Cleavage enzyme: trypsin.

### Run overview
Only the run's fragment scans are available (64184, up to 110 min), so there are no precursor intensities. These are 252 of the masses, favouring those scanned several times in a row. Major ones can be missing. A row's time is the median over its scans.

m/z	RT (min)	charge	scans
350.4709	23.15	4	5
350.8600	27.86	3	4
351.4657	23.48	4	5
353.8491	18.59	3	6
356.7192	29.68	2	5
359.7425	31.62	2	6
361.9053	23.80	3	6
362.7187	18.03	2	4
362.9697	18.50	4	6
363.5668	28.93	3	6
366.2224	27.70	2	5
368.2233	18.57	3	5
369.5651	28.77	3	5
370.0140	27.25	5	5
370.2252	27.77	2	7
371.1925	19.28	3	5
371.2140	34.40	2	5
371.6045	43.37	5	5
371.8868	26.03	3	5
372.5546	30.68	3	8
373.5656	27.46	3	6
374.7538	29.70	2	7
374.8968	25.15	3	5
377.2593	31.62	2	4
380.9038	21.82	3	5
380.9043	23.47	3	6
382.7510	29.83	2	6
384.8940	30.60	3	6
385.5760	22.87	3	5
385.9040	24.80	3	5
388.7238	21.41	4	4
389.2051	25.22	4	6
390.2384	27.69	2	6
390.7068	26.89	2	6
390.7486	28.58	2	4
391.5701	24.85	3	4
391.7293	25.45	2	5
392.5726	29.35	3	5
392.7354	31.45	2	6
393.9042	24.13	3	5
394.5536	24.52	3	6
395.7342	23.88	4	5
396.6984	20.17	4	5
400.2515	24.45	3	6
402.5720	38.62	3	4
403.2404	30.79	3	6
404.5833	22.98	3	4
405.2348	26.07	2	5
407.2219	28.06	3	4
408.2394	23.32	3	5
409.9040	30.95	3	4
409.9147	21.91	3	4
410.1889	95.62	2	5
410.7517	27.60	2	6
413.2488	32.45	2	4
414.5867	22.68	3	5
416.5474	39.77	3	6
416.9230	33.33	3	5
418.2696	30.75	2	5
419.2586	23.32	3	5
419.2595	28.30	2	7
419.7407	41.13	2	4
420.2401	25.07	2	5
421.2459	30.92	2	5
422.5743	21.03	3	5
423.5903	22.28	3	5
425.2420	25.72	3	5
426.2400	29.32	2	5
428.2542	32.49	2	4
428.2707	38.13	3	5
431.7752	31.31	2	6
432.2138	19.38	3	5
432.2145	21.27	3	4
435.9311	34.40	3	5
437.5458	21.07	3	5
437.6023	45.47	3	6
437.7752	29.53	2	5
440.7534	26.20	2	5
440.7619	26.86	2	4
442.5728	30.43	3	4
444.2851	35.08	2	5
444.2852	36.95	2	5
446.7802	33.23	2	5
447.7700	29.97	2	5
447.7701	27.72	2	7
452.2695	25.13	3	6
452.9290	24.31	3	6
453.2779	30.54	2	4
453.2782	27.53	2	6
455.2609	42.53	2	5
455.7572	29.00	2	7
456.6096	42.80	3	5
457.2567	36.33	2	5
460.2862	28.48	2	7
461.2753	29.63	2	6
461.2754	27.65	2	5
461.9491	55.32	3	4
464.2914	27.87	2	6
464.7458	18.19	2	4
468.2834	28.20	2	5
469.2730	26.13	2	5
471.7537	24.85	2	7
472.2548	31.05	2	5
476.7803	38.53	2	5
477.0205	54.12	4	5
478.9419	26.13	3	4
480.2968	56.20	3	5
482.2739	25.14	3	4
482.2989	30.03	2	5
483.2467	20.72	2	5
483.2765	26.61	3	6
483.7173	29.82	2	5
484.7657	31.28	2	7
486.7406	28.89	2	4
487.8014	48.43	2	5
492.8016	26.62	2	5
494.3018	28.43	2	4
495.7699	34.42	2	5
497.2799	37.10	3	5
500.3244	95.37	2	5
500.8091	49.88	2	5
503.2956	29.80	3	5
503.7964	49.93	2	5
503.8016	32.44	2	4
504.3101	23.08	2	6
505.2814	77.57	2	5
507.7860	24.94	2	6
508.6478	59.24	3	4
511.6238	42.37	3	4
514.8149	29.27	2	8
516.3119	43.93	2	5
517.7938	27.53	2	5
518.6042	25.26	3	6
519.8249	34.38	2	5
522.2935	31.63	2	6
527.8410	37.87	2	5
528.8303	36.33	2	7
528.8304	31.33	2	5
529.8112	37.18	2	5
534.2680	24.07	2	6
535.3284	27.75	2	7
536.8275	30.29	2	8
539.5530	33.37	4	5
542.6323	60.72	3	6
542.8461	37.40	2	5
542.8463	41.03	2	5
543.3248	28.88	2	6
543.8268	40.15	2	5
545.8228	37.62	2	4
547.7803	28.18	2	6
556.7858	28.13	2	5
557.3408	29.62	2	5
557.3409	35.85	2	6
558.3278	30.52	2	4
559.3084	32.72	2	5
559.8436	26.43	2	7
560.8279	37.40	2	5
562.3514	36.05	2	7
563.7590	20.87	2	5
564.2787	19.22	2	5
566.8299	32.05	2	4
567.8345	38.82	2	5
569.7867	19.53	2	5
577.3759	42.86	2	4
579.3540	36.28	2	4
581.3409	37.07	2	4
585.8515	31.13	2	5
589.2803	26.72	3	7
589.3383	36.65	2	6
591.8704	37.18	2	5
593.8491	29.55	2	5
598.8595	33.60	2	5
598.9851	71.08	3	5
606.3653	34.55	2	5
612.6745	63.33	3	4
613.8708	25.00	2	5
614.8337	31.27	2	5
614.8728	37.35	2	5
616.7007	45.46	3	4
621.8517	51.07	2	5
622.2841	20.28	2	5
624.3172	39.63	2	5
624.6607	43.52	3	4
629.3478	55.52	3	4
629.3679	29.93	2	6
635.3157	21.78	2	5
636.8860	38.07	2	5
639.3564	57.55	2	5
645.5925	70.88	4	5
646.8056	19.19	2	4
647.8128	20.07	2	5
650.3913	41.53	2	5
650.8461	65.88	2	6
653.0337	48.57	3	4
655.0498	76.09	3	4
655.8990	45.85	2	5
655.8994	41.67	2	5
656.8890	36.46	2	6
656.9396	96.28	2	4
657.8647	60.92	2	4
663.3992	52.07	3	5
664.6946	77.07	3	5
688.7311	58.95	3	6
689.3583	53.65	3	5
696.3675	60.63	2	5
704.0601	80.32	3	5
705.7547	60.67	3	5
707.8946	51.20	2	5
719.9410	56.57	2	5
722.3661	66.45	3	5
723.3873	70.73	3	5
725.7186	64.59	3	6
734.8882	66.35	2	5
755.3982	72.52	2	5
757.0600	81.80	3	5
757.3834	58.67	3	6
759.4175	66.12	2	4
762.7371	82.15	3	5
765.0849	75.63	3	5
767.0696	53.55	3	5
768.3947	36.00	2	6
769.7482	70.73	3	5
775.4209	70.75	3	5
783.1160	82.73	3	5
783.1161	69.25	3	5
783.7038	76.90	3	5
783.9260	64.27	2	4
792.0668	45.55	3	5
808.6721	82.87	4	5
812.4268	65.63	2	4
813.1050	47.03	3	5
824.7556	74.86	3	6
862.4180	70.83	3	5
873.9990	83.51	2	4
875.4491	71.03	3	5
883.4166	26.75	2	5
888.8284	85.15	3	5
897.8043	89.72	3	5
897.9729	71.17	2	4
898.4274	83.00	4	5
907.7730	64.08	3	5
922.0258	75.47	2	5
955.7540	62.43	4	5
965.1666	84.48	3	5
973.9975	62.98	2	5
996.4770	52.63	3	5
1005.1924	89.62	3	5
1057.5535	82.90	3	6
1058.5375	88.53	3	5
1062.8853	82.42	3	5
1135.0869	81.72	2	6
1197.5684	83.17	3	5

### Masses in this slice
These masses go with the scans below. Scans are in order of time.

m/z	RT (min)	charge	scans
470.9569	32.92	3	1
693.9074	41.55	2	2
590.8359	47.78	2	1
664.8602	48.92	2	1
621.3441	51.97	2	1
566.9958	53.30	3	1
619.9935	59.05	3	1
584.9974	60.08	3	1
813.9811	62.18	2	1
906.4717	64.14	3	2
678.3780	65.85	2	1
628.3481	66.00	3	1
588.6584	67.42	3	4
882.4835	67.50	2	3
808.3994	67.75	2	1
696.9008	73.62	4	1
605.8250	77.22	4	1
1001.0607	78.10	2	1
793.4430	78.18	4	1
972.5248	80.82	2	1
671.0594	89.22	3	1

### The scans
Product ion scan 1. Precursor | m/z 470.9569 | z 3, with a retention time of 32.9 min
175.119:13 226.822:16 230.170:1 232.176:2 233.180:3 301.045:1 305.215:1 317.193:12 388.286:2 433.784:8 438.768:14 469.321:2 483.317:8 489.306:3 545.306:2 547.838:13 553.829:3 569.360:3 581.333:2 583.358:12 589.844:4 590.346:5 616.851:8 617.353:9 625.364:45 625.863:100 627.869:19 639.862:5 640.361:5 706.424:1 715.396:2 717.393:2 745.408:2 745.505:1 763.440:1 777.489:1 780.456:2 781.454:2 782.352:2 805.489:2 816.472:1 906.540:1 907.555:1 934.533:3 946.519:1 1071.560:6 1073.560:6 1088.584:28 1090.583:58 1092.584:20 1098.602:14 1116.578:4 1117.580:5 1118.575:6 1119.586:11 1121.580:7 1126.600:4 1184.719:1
Marked peaks: 175.119 y(1) +R, 317.193 y(3) +AA, 545.306 y(5) +VE, 489.306 y(6)²⁺ +K(tmtpro), 433.784 b(2)²⁺ +(tmtpro)-EK(tmtpro), 483.317 b(3)²⁺ +V, 547.838 b(4)²⁺ +E, 583.358 b(5)²⁺ +A, 305.215 cleaved tag
Proposed sequence: (tmtpro)-EK(tmtpro)VEAAR
Certainty: 0.90

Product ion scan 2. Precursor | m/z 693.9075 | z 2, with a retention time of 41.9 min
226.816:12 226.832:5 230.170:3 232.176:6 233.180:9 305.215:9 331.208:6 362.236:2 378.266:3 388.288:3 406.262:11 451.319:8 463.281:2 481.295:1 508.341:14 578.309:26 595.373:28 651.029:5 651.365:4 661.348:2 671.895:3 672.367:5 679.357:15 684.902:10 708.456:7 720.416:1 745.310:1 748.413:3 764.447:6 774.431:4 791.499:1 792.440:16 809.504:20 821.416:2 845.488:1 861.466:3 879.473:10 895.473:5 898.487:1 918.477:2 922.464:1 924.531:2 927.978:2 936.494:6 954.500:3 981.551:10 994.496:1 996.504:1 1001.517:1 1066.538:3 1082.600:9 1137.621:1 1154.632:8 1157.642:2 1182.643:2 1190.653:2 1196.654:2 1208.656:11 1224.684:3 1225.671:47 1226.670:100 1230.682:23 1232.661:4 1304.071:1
Marked peaks: 451.319 y(1) +K(tmtpro), 508.341 y(2) +G, 595.373 y(3) +S, 708.456 y(4) +I, 809.504 y(5) +T, 924.531 y(6) +D, 981.551 y(7) +G, 406.262 b(1) +(tmtpro)-T, 463.281 b(2) +G, 578.309 b(3) +D, 679.357 b(4) +T, 792.440 b(5) +I, 879.473 b(6) +S, 936.494 b(7) +G, 791.499 y(5)-H2O, 661.348 b(4)-H2O, 774.431 b(5)-H2O, 861.466 b(6)-H2O, 918.477 b(7)-H2O, 378.266 a(1), 651.365 a(4), 764.447 a(5), 684.902 parent-H2O²⁺, 305.215 cleaved tag
Proposed sequence: (tmtpro)-TGDTISGK(tmtpro)
Certainty: 0.99

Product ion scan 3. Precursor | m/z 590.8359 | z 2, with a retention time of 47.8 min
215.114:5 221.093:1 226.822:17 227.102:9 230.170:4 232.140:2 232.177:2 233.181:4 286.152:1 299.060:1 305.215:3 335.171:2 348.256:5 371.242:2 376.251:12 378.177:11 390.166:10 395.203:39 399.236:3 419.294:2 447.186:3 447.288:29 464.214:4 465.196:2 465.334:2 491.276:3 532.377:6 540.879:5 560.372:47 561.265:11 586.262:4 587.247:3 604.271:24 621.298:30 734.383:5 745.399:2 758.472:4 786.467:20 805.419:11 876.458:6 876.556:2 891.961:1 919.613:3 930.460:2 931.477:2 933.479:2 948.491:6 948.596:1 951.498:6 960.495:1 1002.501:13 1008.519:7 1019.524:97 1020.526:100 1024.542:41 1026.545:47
Marked peaks: 232.140 y(2) +GR, 395.203 y(3) +Y, 621.298 y(5) +PE, 734.383 y(6) +I, 805.419 y(7) +A, 376.251 b(1) +(tmtpro)-A, 447.288 b(2) +A, 560.372 b(3) +I, 786.467 b(5) +PE, 215.114 y(2)-NH3, 378.177 y(3)-NH3, 604.271 y(5)-NH3, 348.256 a(1), 419.294 a(2), 532.377 a(3), 758.472 a(5), 390.166 internal PEY, 447.186 internal PEYG, 305.215 cleaved tag
Proposed sequence: (tmtpro)-AAIPEYGR
Certainty: 0.98

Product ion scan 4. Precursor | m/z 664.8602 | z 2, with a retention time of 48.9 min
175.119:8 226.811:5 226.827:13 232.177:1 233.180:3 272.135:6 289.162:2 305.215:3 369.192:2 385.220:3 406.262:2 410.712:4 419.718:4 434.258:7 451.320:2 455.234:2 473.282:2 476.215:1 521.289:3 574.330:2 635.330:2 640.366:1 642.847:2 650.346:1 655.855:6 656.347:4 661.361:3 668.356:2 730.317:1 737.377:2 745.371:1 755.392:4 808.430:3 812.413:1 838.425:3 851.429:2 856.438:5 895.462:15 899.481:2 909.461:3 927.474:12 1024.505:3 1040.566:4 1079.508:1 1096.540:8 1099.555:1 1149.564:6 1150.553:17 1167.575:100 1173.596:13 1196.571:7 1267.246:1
Marked peaks: 175.119 y(1) +R, 289.162 y(2) +N, 473.282 y(4) +AI, 574.330 y(5) +T, 661.361 y(6) +S, 808.430 y(7) +F, 895.462 y(8) +S, 434.258 b(1) +(tmtpro)-E, 521.289 b(2) +S, 668.356 b(3) +F, 755.392 b(4) +S, 856.438 b(5) +T, 927.474 b(6) +A, 1040.566 b(7) +I, 272.135 y(2)-NH3, 385.220 y(3)-NH3, 650.346 b(3)-H2O, 737.377 b(4)-H2O, 838.425 b(5)-H2O, 909.461 b(6)-H2O, 406.262 a(1), 640.366 a(3), 899.481 a(6), 655.855 parent-H2O²⁺, 656.347 parent-NH3²⁺, 305.215 cleaved tag
Proposed sequence: (tmtpro)-ESFSTAINR
Certainty: 0.99

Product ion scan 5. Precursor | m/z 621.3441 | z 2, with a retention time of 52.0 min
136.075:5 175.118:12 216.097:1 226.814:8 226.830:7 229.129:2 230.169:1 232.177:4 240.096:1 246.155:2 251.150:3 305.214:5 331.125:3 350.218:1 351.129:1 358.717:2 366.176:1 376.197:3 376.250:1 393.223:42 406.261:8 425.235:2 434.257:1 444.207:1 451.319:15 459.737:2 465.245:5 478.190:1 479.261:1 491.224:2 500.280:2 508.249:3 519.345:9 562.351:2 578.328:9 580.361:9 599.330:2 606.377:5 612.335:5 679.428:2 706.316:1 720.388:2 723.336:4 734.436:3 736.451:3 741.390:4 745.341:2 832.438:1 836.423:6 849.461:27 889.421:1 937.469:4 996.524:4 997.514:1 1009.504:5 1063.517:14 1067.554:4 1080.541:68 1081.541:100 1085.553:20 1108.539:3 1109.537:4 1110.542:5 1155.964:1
Marked peaks: 175.118 y(1) +R, 246.155 y(2) +A, 393.223 y(3) +F, 508.249 y(4) +D, 723.336 y(6) +SQ, 836.423 y(7) +L, 406.261 b(1) +(tmtpro)-T, 519.345 b(2) +L, 606.377 b(3) +S, 734.436 b(4) +Q, 849.461 b(5) +D, 996.524 b(6) +F, 229.129 y(2)-NH3, 376.197 y(3)-NH3, 491.224 y(4)-NH3, 706.316 y(6)-NH3, 832.438 b(5)-NH3, 612.335 parent-H2O²⁺, 331.125 internal SQD, 444.207 internal LSQD, 478.190 internal SQDF, 305.214 cleaved tag
Proposed sequence: (tmtpro)-TLSQDFAR
Certainty: 0.99

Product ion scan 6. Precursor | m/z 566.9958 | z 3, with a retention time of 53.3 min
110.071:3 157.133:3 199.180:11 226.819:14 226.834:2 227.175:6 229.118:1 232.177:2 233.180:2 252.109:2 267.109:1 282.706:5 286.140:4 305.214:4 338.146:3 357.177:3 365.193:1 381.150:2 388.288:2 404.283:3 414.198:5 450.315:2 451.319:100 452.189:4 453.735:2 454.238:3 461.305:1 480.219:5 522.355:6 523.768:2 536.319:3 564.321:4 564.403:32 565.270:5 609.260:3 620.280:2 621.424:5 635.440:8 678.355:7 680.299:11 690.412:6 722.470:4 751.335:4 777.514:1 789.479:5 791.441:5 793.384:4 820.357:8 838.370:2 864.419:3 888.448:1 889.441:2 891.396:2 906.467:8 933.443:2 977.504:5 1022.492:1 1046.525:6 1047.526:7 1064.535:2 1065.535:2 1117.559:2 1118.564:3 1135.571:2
Marked peaks: 451.319 y(1) +K(tmtpro), 564.403 y(2) +I, 282.706 y(2)²⁺, 635.440 y(3) +A, 722.470 y(4) +S, 227.175 b(2) +LL, 678.355 b(6), 791.441 b(7) +L, 906.467 b(8) +D, 453.735 b(8)²⁺, 977.504 b(9) +A, 1064.535 b(10) +S, 1135.571 b(11) +A, 888.448 b(8)-H2O, 889.441 b(8)-NH3, 1046.525 b(10)-H2O, 523.768 b(10)-H2O²⁺, 1117.559 b(11)-H2O, 199.180 a(2), 229.118 internal LD, 252.109 internal HN, 267.109 internal EH, 338.146 internal AEH, 365.193 internal HNL, 381.150 internal EHN, 414.198 internal NLDA, 452.189 internal AEHN, 480.219 internal HNLD, 110.071 H immonium, 305.214 cleaved tag, 1047.526 b(10)-H2O iso1, 1065.535 b(10) iso1
Proposed sequence: LLAEHNLDASAIK(tmtpro)
Certainty: 0.99

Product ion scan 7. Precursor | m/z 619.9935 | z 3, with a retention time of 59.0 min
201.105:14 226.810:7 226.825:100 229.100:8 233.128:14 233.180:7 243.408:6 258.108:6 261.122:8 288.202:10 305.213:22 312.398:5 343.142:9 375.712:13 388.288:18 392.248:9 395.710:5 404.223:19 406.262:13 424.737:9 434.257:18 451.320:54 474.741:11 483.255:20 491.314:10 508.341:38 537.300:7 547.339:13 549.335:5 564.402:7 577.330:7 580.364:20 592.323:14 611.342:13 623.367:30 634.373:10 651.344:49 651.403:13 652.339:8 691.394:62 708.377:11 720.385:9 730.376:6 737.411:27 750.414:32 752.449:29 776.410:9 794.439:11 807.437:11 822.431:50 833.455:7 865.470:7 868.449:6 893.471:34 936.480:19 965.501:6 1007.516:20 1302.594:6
Marked peaks: 451.320 y(1) +K(tmtpro), 508.341 y(2) +G, 623.367 y(3) +D, 737.411 y(4) +N, 868.449 y(5) +M, 965.501 y(6) +P, 483.255 y(6)²⁺, 392.248 b(1) +(tmtpro)-S, 634.373 b(3) +EL, 691.394 b(4) +G, 822.431 b(5) +M, 893.471 b(6) +A, 491.314 y(2)-NH3, 720.385 y(4)-NH3, 474.741 y(6)-NH3²⁺, 794.439 a(5), 865.470 a(6), 343.142 internal PMN, 305.213 cleaved tag
Proposed sequence: (tmtpro)-SELGMAPMNDGK(tmtpro)
Certainty: 0.99

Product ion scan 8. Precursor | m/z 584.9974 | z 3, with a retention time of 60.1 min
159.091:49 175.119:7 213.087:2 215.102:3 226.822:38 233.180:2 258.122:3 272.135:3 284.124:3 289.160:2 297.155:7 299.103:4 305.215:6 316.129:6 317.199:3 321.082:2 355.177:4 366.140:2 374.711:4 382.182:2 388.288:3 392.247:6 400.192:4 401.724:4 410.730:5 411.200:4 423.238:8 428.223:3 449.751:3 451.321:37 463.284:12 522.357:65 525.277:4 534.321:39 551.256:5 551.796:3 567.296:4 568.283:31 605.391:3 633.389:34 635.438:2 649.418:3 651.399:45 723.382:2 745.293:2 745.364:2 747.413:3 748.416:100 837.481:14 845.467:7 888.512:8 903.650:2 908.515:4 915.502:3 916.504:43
Marked peaks: 451.321 y(1) +K(tmtpro), 522.357 y(2) +A, 651.399 y(3) +E, 837.481 y(4) +W, 908.515 y(5) +A, 392.247 b(1) +(tmtpro)-S, 463.284 b(2) +A, 534.321 b(3) +A, 633.389 b(4) +V, 748.416 b(5) +D, 845.467 b(6) +P, 916.504 b(7) +A, 317.199 y(3)-H2O²⁺, 410.730 y(4)-NH3²⁺, 551.796 y(7)-H2O²⁺, 605.391 a(4), 888.512 a(7), 213.087 internal DP, 215.102 internal VD, 258.122 internal AW, 284.124 internal DPA, 316.129 internal WE, 355.177 internal PAW, 159.091 W immonium, 305.215 cleaved tag
Proposed sequence: (tmtpro)-SAAVDPAWEAK(tmtpro)
Certainty: 0.99

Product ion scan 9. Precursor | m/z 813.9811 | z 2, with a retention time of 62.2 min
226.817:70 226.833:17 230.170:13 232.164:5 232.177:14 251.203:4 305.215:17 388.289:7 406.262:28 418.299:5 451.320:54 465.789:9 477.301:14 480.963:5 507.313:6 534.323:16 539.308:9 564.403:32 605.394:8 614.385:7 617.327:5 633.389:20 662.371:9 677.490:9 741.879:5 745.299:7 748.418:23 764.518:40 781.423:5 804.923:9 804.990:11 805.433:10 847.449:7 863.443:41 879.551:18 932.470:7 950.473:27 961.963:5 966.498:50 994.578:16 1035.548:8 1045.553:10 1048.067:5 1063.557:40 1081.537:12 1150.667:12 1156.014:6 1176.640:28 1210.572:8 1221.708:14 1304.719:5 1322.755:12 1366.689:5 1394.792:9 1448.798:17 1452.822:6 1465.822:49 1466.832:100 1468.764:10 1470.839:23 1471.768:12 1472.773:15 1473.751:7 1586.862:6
Marked peaks: 451.320 y(1) +K(tmtpro), 564.403 y(2) +L, 677.490 y(3) +I, 764.518 y(4) +S, 879.551 y(5) +D, 994.578 y(6) +D, 1150.667 y(8) +GV, 1221.708 y(9) +A, 406.262 b(1) +(tmtpro)-T, 477.301 b(2) +A, 534.323 b(3) +G, 633.389 b(4) +V, 748.418 b(5) +D, 863.443 b(6) +D, 950.473 b(7) +S, 1063.557 b(8) +I, 1176.640 b(9) +L, 932.470 b(7)-H2O, 1045.553 b(8)-H2O, 605.394 a(4), 804.990 parent-H2O²⁺, 305.215 cleaved tag
Proposed sequence: (tmtpro)-TAGVDDSILK(tmtpro)
Certainty: 0.99

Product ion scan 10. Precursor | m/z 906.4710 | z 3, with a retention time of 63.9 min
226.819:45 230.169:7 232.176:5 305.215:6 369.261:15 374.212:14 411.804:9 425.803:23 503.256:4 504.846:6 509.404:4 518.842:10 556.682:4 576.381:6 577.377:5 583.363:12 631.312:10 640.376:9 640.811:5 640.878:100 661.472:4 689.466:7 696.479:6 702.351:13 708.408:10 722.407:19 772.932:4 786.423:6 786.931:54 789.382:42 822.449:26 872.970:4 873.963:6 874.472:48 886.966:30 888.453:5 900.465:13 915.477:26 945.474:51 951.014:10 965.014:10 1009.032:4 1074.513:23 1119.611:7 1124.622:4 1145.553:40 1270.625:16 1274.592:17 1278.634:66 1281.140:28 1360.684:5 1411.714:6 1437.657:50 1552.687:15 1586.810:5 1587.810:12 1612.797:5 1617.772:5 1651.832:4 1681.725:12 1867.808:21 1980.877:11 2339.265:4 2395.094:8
Marked peaks: 374.212 y(3) +QAR, 503.256 y(4) +E, 631.312 y(5) +Q, 702.351 y(6) +A, 789.382 y(7) +S, 888.453 y(8) +V, 945.474 y(9) +G, 1074.513 y(10) +E, 1145.553 y(11) +A, 1274.592 y(12) +E, 1437.657 y(13) +Y, 1552.687 y(14) +D, 1681.725 y(15) +E, 1867.808 y(16) +W, 1980.877 y(17) +I, 369.261 b(1)²⁺ +(tmtpro)-K(tmtpro), 425.803 b(2)²⁺ +I, 518.842 b(3)²⁺ +W, 583.363 b(4)²⁺ +E, 640.878 b(5)²⁺ +D, 722.407 b(6)²⁺ +Y, 786.931 b(7)²⁺ +E, 822.449 b(8)²⁺ +A, 886.966 b(9)²⁺ +E, 915.477 b(10)²⁺ +G, 965.014 b(11)²⁺ +V, 900.465 parent-H2O³⁺, 305.215 cleaved tag
Proposed sequence: (tmtpro)-K(tmtpro)IWEDYEAEGVSAQEQAR
Certainty: 0.99

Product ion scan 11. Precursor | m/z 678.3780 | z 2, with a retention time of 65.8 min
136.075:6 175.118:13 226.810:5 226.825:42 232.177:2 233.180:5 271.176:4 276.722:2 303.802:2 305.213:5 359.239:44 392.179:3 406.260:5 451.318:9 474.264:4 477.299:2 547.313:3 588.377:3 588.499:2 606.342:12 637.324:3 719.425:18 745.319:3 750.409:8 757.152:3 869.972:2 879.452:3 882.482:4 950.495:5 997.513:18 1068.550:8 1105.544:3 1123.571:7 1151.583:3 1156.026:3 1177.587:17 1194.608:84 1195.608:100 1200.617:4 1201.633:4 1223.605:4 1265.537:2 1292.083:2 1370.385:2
Marked peaks: 175.118 y(1) +R, 359.239 y(3) +AL, 474.264 y(4) +D, 637.324 y(5) +Y, 750.409 y(6) +L, 879.452 y(7) +E, 950.495 y(8) +A, 406.260 b(1) +(tmtpro)-T, 477.299 b(2) +A, 606.342 b(3) +E, 719.425 b(4) +L, 882.482 b(5) +Y, 997.513 b(6) +D, 1068.550 b(7) +A, 271.176 y(2)-NH3, 392.179 internal LYD, 136.075 Y immonium, 305.213 cleaved tag
Proposed sequence: (tmtpro)-TAELYDALR
Certainty: 0.99

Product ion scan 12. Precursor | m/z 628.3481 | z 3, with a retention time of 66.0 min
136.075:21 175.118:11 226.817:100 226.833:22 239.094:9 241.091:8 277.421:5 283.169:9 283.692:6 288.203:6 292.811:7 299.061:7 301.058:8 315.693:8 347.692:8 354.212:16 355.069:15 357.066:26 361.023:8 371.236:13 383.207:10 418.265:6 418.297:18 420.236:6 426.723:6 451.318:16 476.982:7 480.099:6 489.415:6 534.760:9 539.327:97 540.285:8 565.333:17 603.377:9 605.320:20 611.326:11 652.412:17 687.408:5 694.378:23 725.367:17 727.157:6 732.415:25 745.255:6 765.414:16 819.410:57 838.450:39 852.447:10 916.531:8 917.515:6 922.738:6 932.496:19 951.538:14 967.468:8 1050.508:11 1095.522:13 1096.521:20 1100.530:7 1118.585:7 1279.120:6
Marked peaks: 175.118 y(1) +R, 540.285 y(4) +HVE, 611.326 y(5) +A, 725.367 y(6) +N, 838.450 y(7) +L, 951.538 y(8) +I, 732.415 y(13)²⁺, 420.236 b(1) +(tmtpro)-D, 605.320 b(3) +QG, 819.410 b(5) +VD, 932.496 b(6) +I
Proposed sequence: (tmtpro)-DQGVDIILNAHVER
Certainty: 0.99

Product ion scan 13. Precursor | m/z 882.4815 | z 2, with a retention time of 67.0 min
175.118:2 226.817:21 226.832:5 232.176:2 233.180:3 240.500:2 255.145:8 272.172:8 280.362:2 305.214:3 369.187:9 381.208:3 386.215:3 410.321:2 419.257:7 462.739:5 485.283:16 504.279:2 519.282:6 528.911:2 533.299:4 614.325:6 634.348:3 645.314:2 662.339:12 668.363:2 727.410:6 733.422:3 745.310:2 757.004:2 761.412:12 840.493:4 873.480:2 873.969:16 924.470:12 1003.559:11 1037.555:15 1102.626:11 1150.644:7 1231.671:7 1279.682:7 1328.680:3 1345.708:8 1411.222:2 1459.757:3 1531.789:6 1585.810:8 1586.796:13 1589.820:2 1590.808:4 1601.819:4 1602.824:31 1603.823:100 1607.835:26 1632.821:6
Marked peaks: 175.118 y(1) +R, 272.172 y(2) +P, 386.215 y(3) +N, 485.283 y(4) +V, 614.325 y(5) +E, 727.410 y(6) +I, 840.493 y(7) +L, 1003.559 y(8) +Y, 1102.626 y(9) +V, 1231.671 y(10) +E, 1345.708 y(11) +N, 419.257 b(1) +(tmtpro)-N, 533.299 b(2) +N, 662.339 b(3) +E, 761.412 b(4) +V, 924.470 b(5) +Y, 1037.555 b(6) +L, 1150.644 b(7) +I, 1279.682 b(8) +E, 255.145 y(2)-NH3, 369.187 y(3)-NH3, 1328.680 y(11)-NH3, 645.314 b(3)-NH3, 634.348 a(3), 873.480 parent-H2O²⁺, 873.969 parent-NH3²⁺, 519.282 internal YLIE, 305.214 cleaved tag
Proposed sequence: (tmtpro)-NNEVYLIEVNPR
Certainty: 0.99

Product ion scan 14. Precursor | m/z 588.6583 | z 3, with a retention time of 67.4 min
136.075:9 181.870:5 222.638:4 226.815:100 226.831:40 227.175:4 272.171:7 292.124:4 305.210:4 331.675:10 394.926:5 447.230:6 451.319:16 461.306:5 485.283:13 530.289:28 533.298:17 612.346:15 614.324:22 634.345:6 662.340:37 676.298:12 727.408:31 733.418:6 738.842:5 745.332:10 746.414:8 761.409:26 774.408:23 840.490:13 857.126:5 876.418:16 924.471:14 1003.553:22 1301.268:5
Same neutral mass as scan 13, in a different charge state and at about the same time. Recurring here: scan 13's b(4), b(5), y(2), y(4), y(5), y(6), y(7) and y(8).
Marked peaks: 272.171 y(2) +PR, 485.283 y(4) +VN, 614.324 y(5) +E, 727.408 y(6) +I, 840.490 y(7) +L, 1003.553 y(8) +Y, 533.298 b(2) +(tmtpro)-NN, 662.340 b(3) +E, 761.409 b(4) +V, 924.471 b(5) +Y, 634.345 a(3), 733.418 a(4), 136.075 Y immonium
Proposed sequence: (tmtpro)-NNEVYLIEVNPR
Certainty: 0.99

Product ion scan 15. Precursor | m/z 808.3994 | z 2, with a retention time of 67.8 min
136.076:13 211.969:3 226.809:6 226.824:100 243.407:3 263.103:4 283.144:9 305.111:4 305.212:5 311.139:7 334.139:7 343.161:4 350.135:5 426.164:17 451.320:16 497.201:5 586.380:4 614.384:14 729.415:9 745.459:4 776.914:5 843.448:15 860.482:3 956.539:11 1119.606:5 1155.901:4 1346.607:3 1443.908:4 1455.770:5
Marked peaks: 451.320 y(1) +K(tmtpro), 614.384 y(2) +Y, 729.415 y(3) +D, 843.448 y(4) +N, 956.539 y(5) +L, 1119.606 y(6) +Y, 311.139 b(2) +YF, 426.164 b(3) +D, 497.201 b(4) +A, 283.144 a(2), 263.103 internal FD, 334.139 internal FDA, 343.161 internal LND, 350.135 internal DAY, 136.076 Y immonium, 305.212 cleaved tag
Proposed sequence: YFDAYLNDYK(tmtpro)
Certainty: 0.99

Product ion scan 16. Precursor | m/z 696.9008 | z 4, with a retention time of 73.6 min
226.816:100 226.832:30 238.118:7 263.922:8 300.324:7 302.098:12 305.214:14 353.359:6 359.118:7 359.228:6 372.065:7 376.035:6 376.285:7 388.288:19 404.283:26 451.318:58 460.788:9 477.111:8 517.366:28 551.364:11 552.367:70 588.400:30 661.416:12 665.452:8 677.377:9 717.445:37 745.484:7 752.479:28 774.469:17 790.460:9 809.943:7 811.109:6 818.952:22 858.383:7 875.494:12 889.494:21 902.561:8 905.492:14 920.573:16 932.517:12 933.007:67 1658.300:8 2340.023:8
Marked peaks: 451.318 y(1) +K(tmtpro), 552.367 y(2) +T, 665.452 y(3) +L, 752.479 y(4) +S, 920.573 y(6) +PA, 460.788 y(6)²⁺, 404.283 b(1) +(tmtpro)-V, 517.366 b(2) +L, 588.400 b(3) +A, 717.445 b(4) +E, 774.469 b(5) +G, 889.494 b(6) +N(deam), 818.952 b(10)²⁺, 875.494 b(11)²⁺ +L, 933.007 b(12)²⁺ +D, 902.561 y(6)-H2O, 809.943 b(10)-H2O²⁺, 376.285 a(1), 302.098 internal EGN(deam), 359.118 internal GN(deam)AD, 661.416 internal K(tmtpro)LD, 677.377 internal DEK(tmtpro), 790.460 internal DEK(tmtpro)L, 305.214 cleaved tag
Proposed sequence: (tmtpro)-VLAEGN(deam)ADEK(tmtpro)LDPASLTK(tmtpro)
Certainty: 0.99

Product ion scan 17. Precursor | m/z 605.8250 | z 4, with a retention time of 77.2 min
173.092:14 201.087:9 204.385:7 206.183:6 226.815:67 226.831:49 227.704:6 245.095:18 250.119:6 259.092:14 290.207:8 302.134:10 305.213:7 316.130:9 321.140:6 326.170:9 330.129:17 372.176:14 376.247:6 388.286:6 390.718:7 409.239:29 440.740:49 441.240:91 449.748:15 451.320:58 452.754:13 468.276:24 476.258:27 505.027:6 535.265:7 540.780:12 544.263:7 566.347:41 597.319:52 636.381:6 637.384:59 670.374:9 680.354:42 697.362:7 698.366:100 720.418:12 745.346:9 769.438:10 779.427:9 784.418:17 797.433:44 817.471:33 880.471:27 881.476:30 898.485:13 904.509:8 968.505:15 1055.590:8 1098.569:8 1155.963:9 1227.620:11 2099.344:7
Marked peaks: 451.320 y(1) +K(tmtpro), 566.347 y(2) +D, 637.384 y(3) +A, 784.418 y(4) +M(ox), 881.476 y(5) +P, 441.240 y(5)²⁺, 968.505 y(6) +S, 468.276 b(1) +(tmtpro)-Y, 597.319 b(2) +E, 698.366 b(3) +T, 797.433 b(4) +V, 898.485 b(5) +T, 720.418 y(4)-CH4SO, 817.471 y(5)-CH4SO, 409.239 y(5)-CH4SO²⁺, 904.509 y(6)-CH4SO, 680.354 b(3)-H2O, 779.427 b(4)-H2O, 880.471 b(5)-H2O, 670.374 a(3), 769.438 a(4), 173.092 internal TA, 245.095 internal PM(ox), 316.130 internal PM(ox)A, 305.213 cleaved tag
Proposed sequence: (tmtpro)-YETVTAQELLSPM(ox)ADK(tmtpro)
Certainty: 0.99

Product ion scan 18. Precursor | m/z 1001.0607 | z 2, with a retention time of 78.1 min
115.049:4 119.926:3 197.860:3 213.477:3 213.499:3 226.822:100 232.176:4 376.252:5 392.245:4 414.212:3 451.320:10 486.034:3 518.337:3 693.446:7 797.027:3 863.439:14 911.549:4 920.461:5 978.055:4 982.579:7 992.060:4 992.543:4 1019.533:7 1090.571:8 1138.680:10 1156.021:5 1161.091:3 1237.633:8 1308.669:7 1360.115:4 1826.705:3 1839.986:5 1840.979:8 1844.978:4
Marked peaks: 451.320 y(1) +K(tmtpro), 693.446 y(3) +IE, 911.549 y(5) +FA, 982.579 y(6) +A, 1138.680 y(8) +GV, 392.245 b(1) +(tmtpro)-S, 863.439 b(5), 920.461 b(6) +G, 1019.533 b(7) +V, 1090.571 b(8) +A, 1237.633 b(9) +F, 1308.669 b(10) +A, 992.060 parent-H2O²⁺, 992.543 parent-NH3²⁺
Proposed sequence: (tmtpro)-SNLEDGVAFAIEK(tmtpro)
Certainty: 0.99

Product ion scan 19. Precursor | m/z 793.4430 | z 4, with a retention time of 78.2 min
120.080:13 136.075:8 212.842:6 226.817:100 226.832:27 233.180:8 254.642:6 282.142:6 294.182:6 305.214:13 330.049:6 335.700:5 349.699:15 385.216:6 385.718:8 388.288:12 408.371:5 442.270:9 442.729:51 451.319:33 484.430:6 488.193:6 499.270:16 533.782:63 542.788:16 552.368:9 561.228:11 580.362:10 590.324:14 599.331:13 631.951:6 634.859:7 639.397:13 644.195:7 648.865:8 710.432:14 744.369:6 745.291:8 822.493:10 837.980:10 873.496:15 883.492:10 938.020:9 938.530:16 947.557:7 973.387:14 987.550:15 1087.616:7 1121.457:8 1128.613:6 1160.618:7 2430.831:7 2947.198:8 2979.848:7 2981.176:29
Marked peaks: 451.319 y(1) +K(tmtpro), 580.362 y(2) +E, 822.493 y(4) +EL, 837.980 y(9)²⁺, 873.496 y(10)²⁺ +A, 938.020 y(11)²⁺ +E, 987.550 y(12)²⁺ +V, 1087.616 y(14)²⁺ +SL, 442.270 b(1) +(tmtpro)-H, 349.699 b(3)²⁺ +QQ, 385.216 b(4)²⁺ +A, 442.729 b(5)²⁺ +D, 499.270 b(6)²⁺ +L, 542.788 b(7)²⁺ +S, 599.331 b(8)²⁺ +L, 648.865 b(9)²⁺ +V, 533.782 b(7)-H2O²⁺, 590.324 b(8)-H2O²⁺, 136.075 Y immonium, 305.214 cleaved tag, 938.530 y(11)²⁺ iso1
Proposed sequence: (tmtpro)-HQQADLSLVEAADK(tmtpro)YAELEK(tmtpro)
Certainty: 0.99

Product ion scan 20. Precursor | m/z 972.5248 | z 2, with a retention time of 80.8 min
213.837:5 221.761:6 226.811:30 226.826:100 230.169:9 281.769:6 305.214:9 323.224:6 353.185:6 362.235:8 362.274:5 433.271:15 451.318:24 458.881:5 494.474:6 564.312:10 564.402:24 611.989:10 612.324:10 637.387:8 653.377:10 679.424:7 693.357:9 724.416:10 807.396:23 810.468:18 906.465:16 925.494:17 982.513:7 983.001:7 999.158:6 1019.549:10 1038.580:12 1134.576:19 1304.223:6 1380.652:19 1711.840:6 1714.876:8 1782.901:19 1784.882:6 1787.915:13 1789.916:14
Marked peaks: 451.318 y(1) +K(tmtpro), 564.402 y(2) +L, 679.424 y(3) +D, 810.468 y(4) +M, 925.494 y(5) +D, 1038.580 y(6) +I, 362.235 b(1) +(tmtpro)-G, 433.271 b(2) +A, 564.312 b(3) +M, 693.357 b(4) +E, 807.396 b(5) +N, 906.465 b(6) +V, 1019.549 b(7) +I, 1134.576 b(8) +D, 1380.652 b(10) +MD, 305.214 cleaved tag
Proposed sequence: (tmtpro)-GAMENVIDMDLK(tmtpro)
Certainty: 0.99

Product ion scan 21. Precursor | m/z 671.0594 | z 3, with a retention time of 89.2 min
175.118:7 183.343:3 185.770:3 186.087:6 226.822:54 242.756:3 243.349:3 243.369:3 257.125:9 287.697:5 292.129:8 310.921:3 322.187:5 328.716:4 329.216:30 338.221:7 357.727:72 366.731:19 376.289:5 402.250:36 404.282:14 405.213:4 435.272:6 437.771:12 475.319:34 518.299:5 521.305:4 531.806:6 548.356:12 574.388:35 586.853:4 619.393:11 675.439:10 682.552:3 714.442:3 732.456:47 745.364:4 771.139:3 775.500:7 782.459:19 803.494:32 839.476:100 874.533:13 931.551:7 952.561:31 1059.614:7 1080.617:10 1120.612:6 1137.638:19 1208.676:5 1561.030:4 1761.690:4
Marked peaks: 175.118 y(1) +R, 322.187 y(2) +F, 435.272 y(3) +L, 548.356 y(4) +L, 619.393 y(5) +A, 782.459 y(6) +Y, 839.476 y(7) +G, 952.561 y(8) +I, 1080.617 y(9) +Q, 1137.638 y(10) +G, 1208.676 y(11) +A, 404.282 b(1) +(tmtpro)-V, 475.319 b(2) +A, 574.388 b(3) +V, 675.439 b(4) +T, 732.456 b(5) +G, 803.494 b(6) +A, 874.533 b(7) +A, 931.551 b(8) +G, 1059.614 b(9) +Q, 1120.612 y(10)-NH3, 714.442 b(5)-H2O, 376.289 a(1), 775.500 a(6), 186.087 internal GQ, 257.125 internal AGQ, 292.129 internal GYA, 405.213 internal IGYA
Proposed sequence: (tmtpro)-VAVTGAAGQIGYALLFR
Certainty: 0.99

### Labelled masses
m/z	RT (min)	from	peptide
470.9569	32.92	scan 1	(tmtpro)-EK(tmtpro)VEAAR
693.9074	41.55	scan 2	(tmtpro)-TGDTISGK(tmtpro)
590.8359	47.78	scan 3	(tmtpro)-AAIPEYGR
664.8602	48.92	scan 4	(tmtpro)-ESFSTAINR
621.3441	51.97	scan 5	(tmtpro)-TLSQDFAR
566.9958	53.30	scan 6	LLAEHNLDASAIK(tmtpro)
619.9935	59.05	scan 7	(tmtpro)-SELGMAPMNDGK(tmtpro)
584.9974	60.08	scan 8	(tmtpro)-SAAVDPAWEAK(tmtpro)
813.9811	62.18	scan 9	(tmtpro)-TAGVDDSILK(tmtpro)
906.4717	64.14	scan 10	(tmtpro)-K(tmtpro)IWEDYEAEGVSAQEQAR
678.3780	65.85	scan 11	(tmtpro)-TAELYDALR
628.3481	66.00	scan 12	(tmtpro)-DQGVDIILNAHVER
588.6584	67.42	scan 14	(tmtpro)-NNEVYLIEVNPR
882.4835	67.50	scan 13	(tmtpro)-NNEVYLIEVNPR
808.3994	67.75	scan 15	YFDAYLNDYK(tmtpro)
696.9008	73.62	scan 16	(tmtpro)-VLAEGN(deam)ADEK(tmtpro)LDPASLTK(tmtpro)
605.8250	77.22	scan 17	(tmtpro)-YETVTAQELLSPM(ox)ADK(tmtpro)
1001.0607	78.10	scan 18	(tmtpro)-SNLEDGVAFAIEK(tmtpro)
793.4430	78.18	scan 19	(tmtpro)-HQQADLSLVEAADK(tmtpro)YAELEK(tmtpro)
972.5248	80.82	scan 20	(tmtpro)-GAMENVIDMDLK(tmtpro)
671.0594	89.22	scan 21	(tmtpro)-VAVTGAAGQIGYALLFR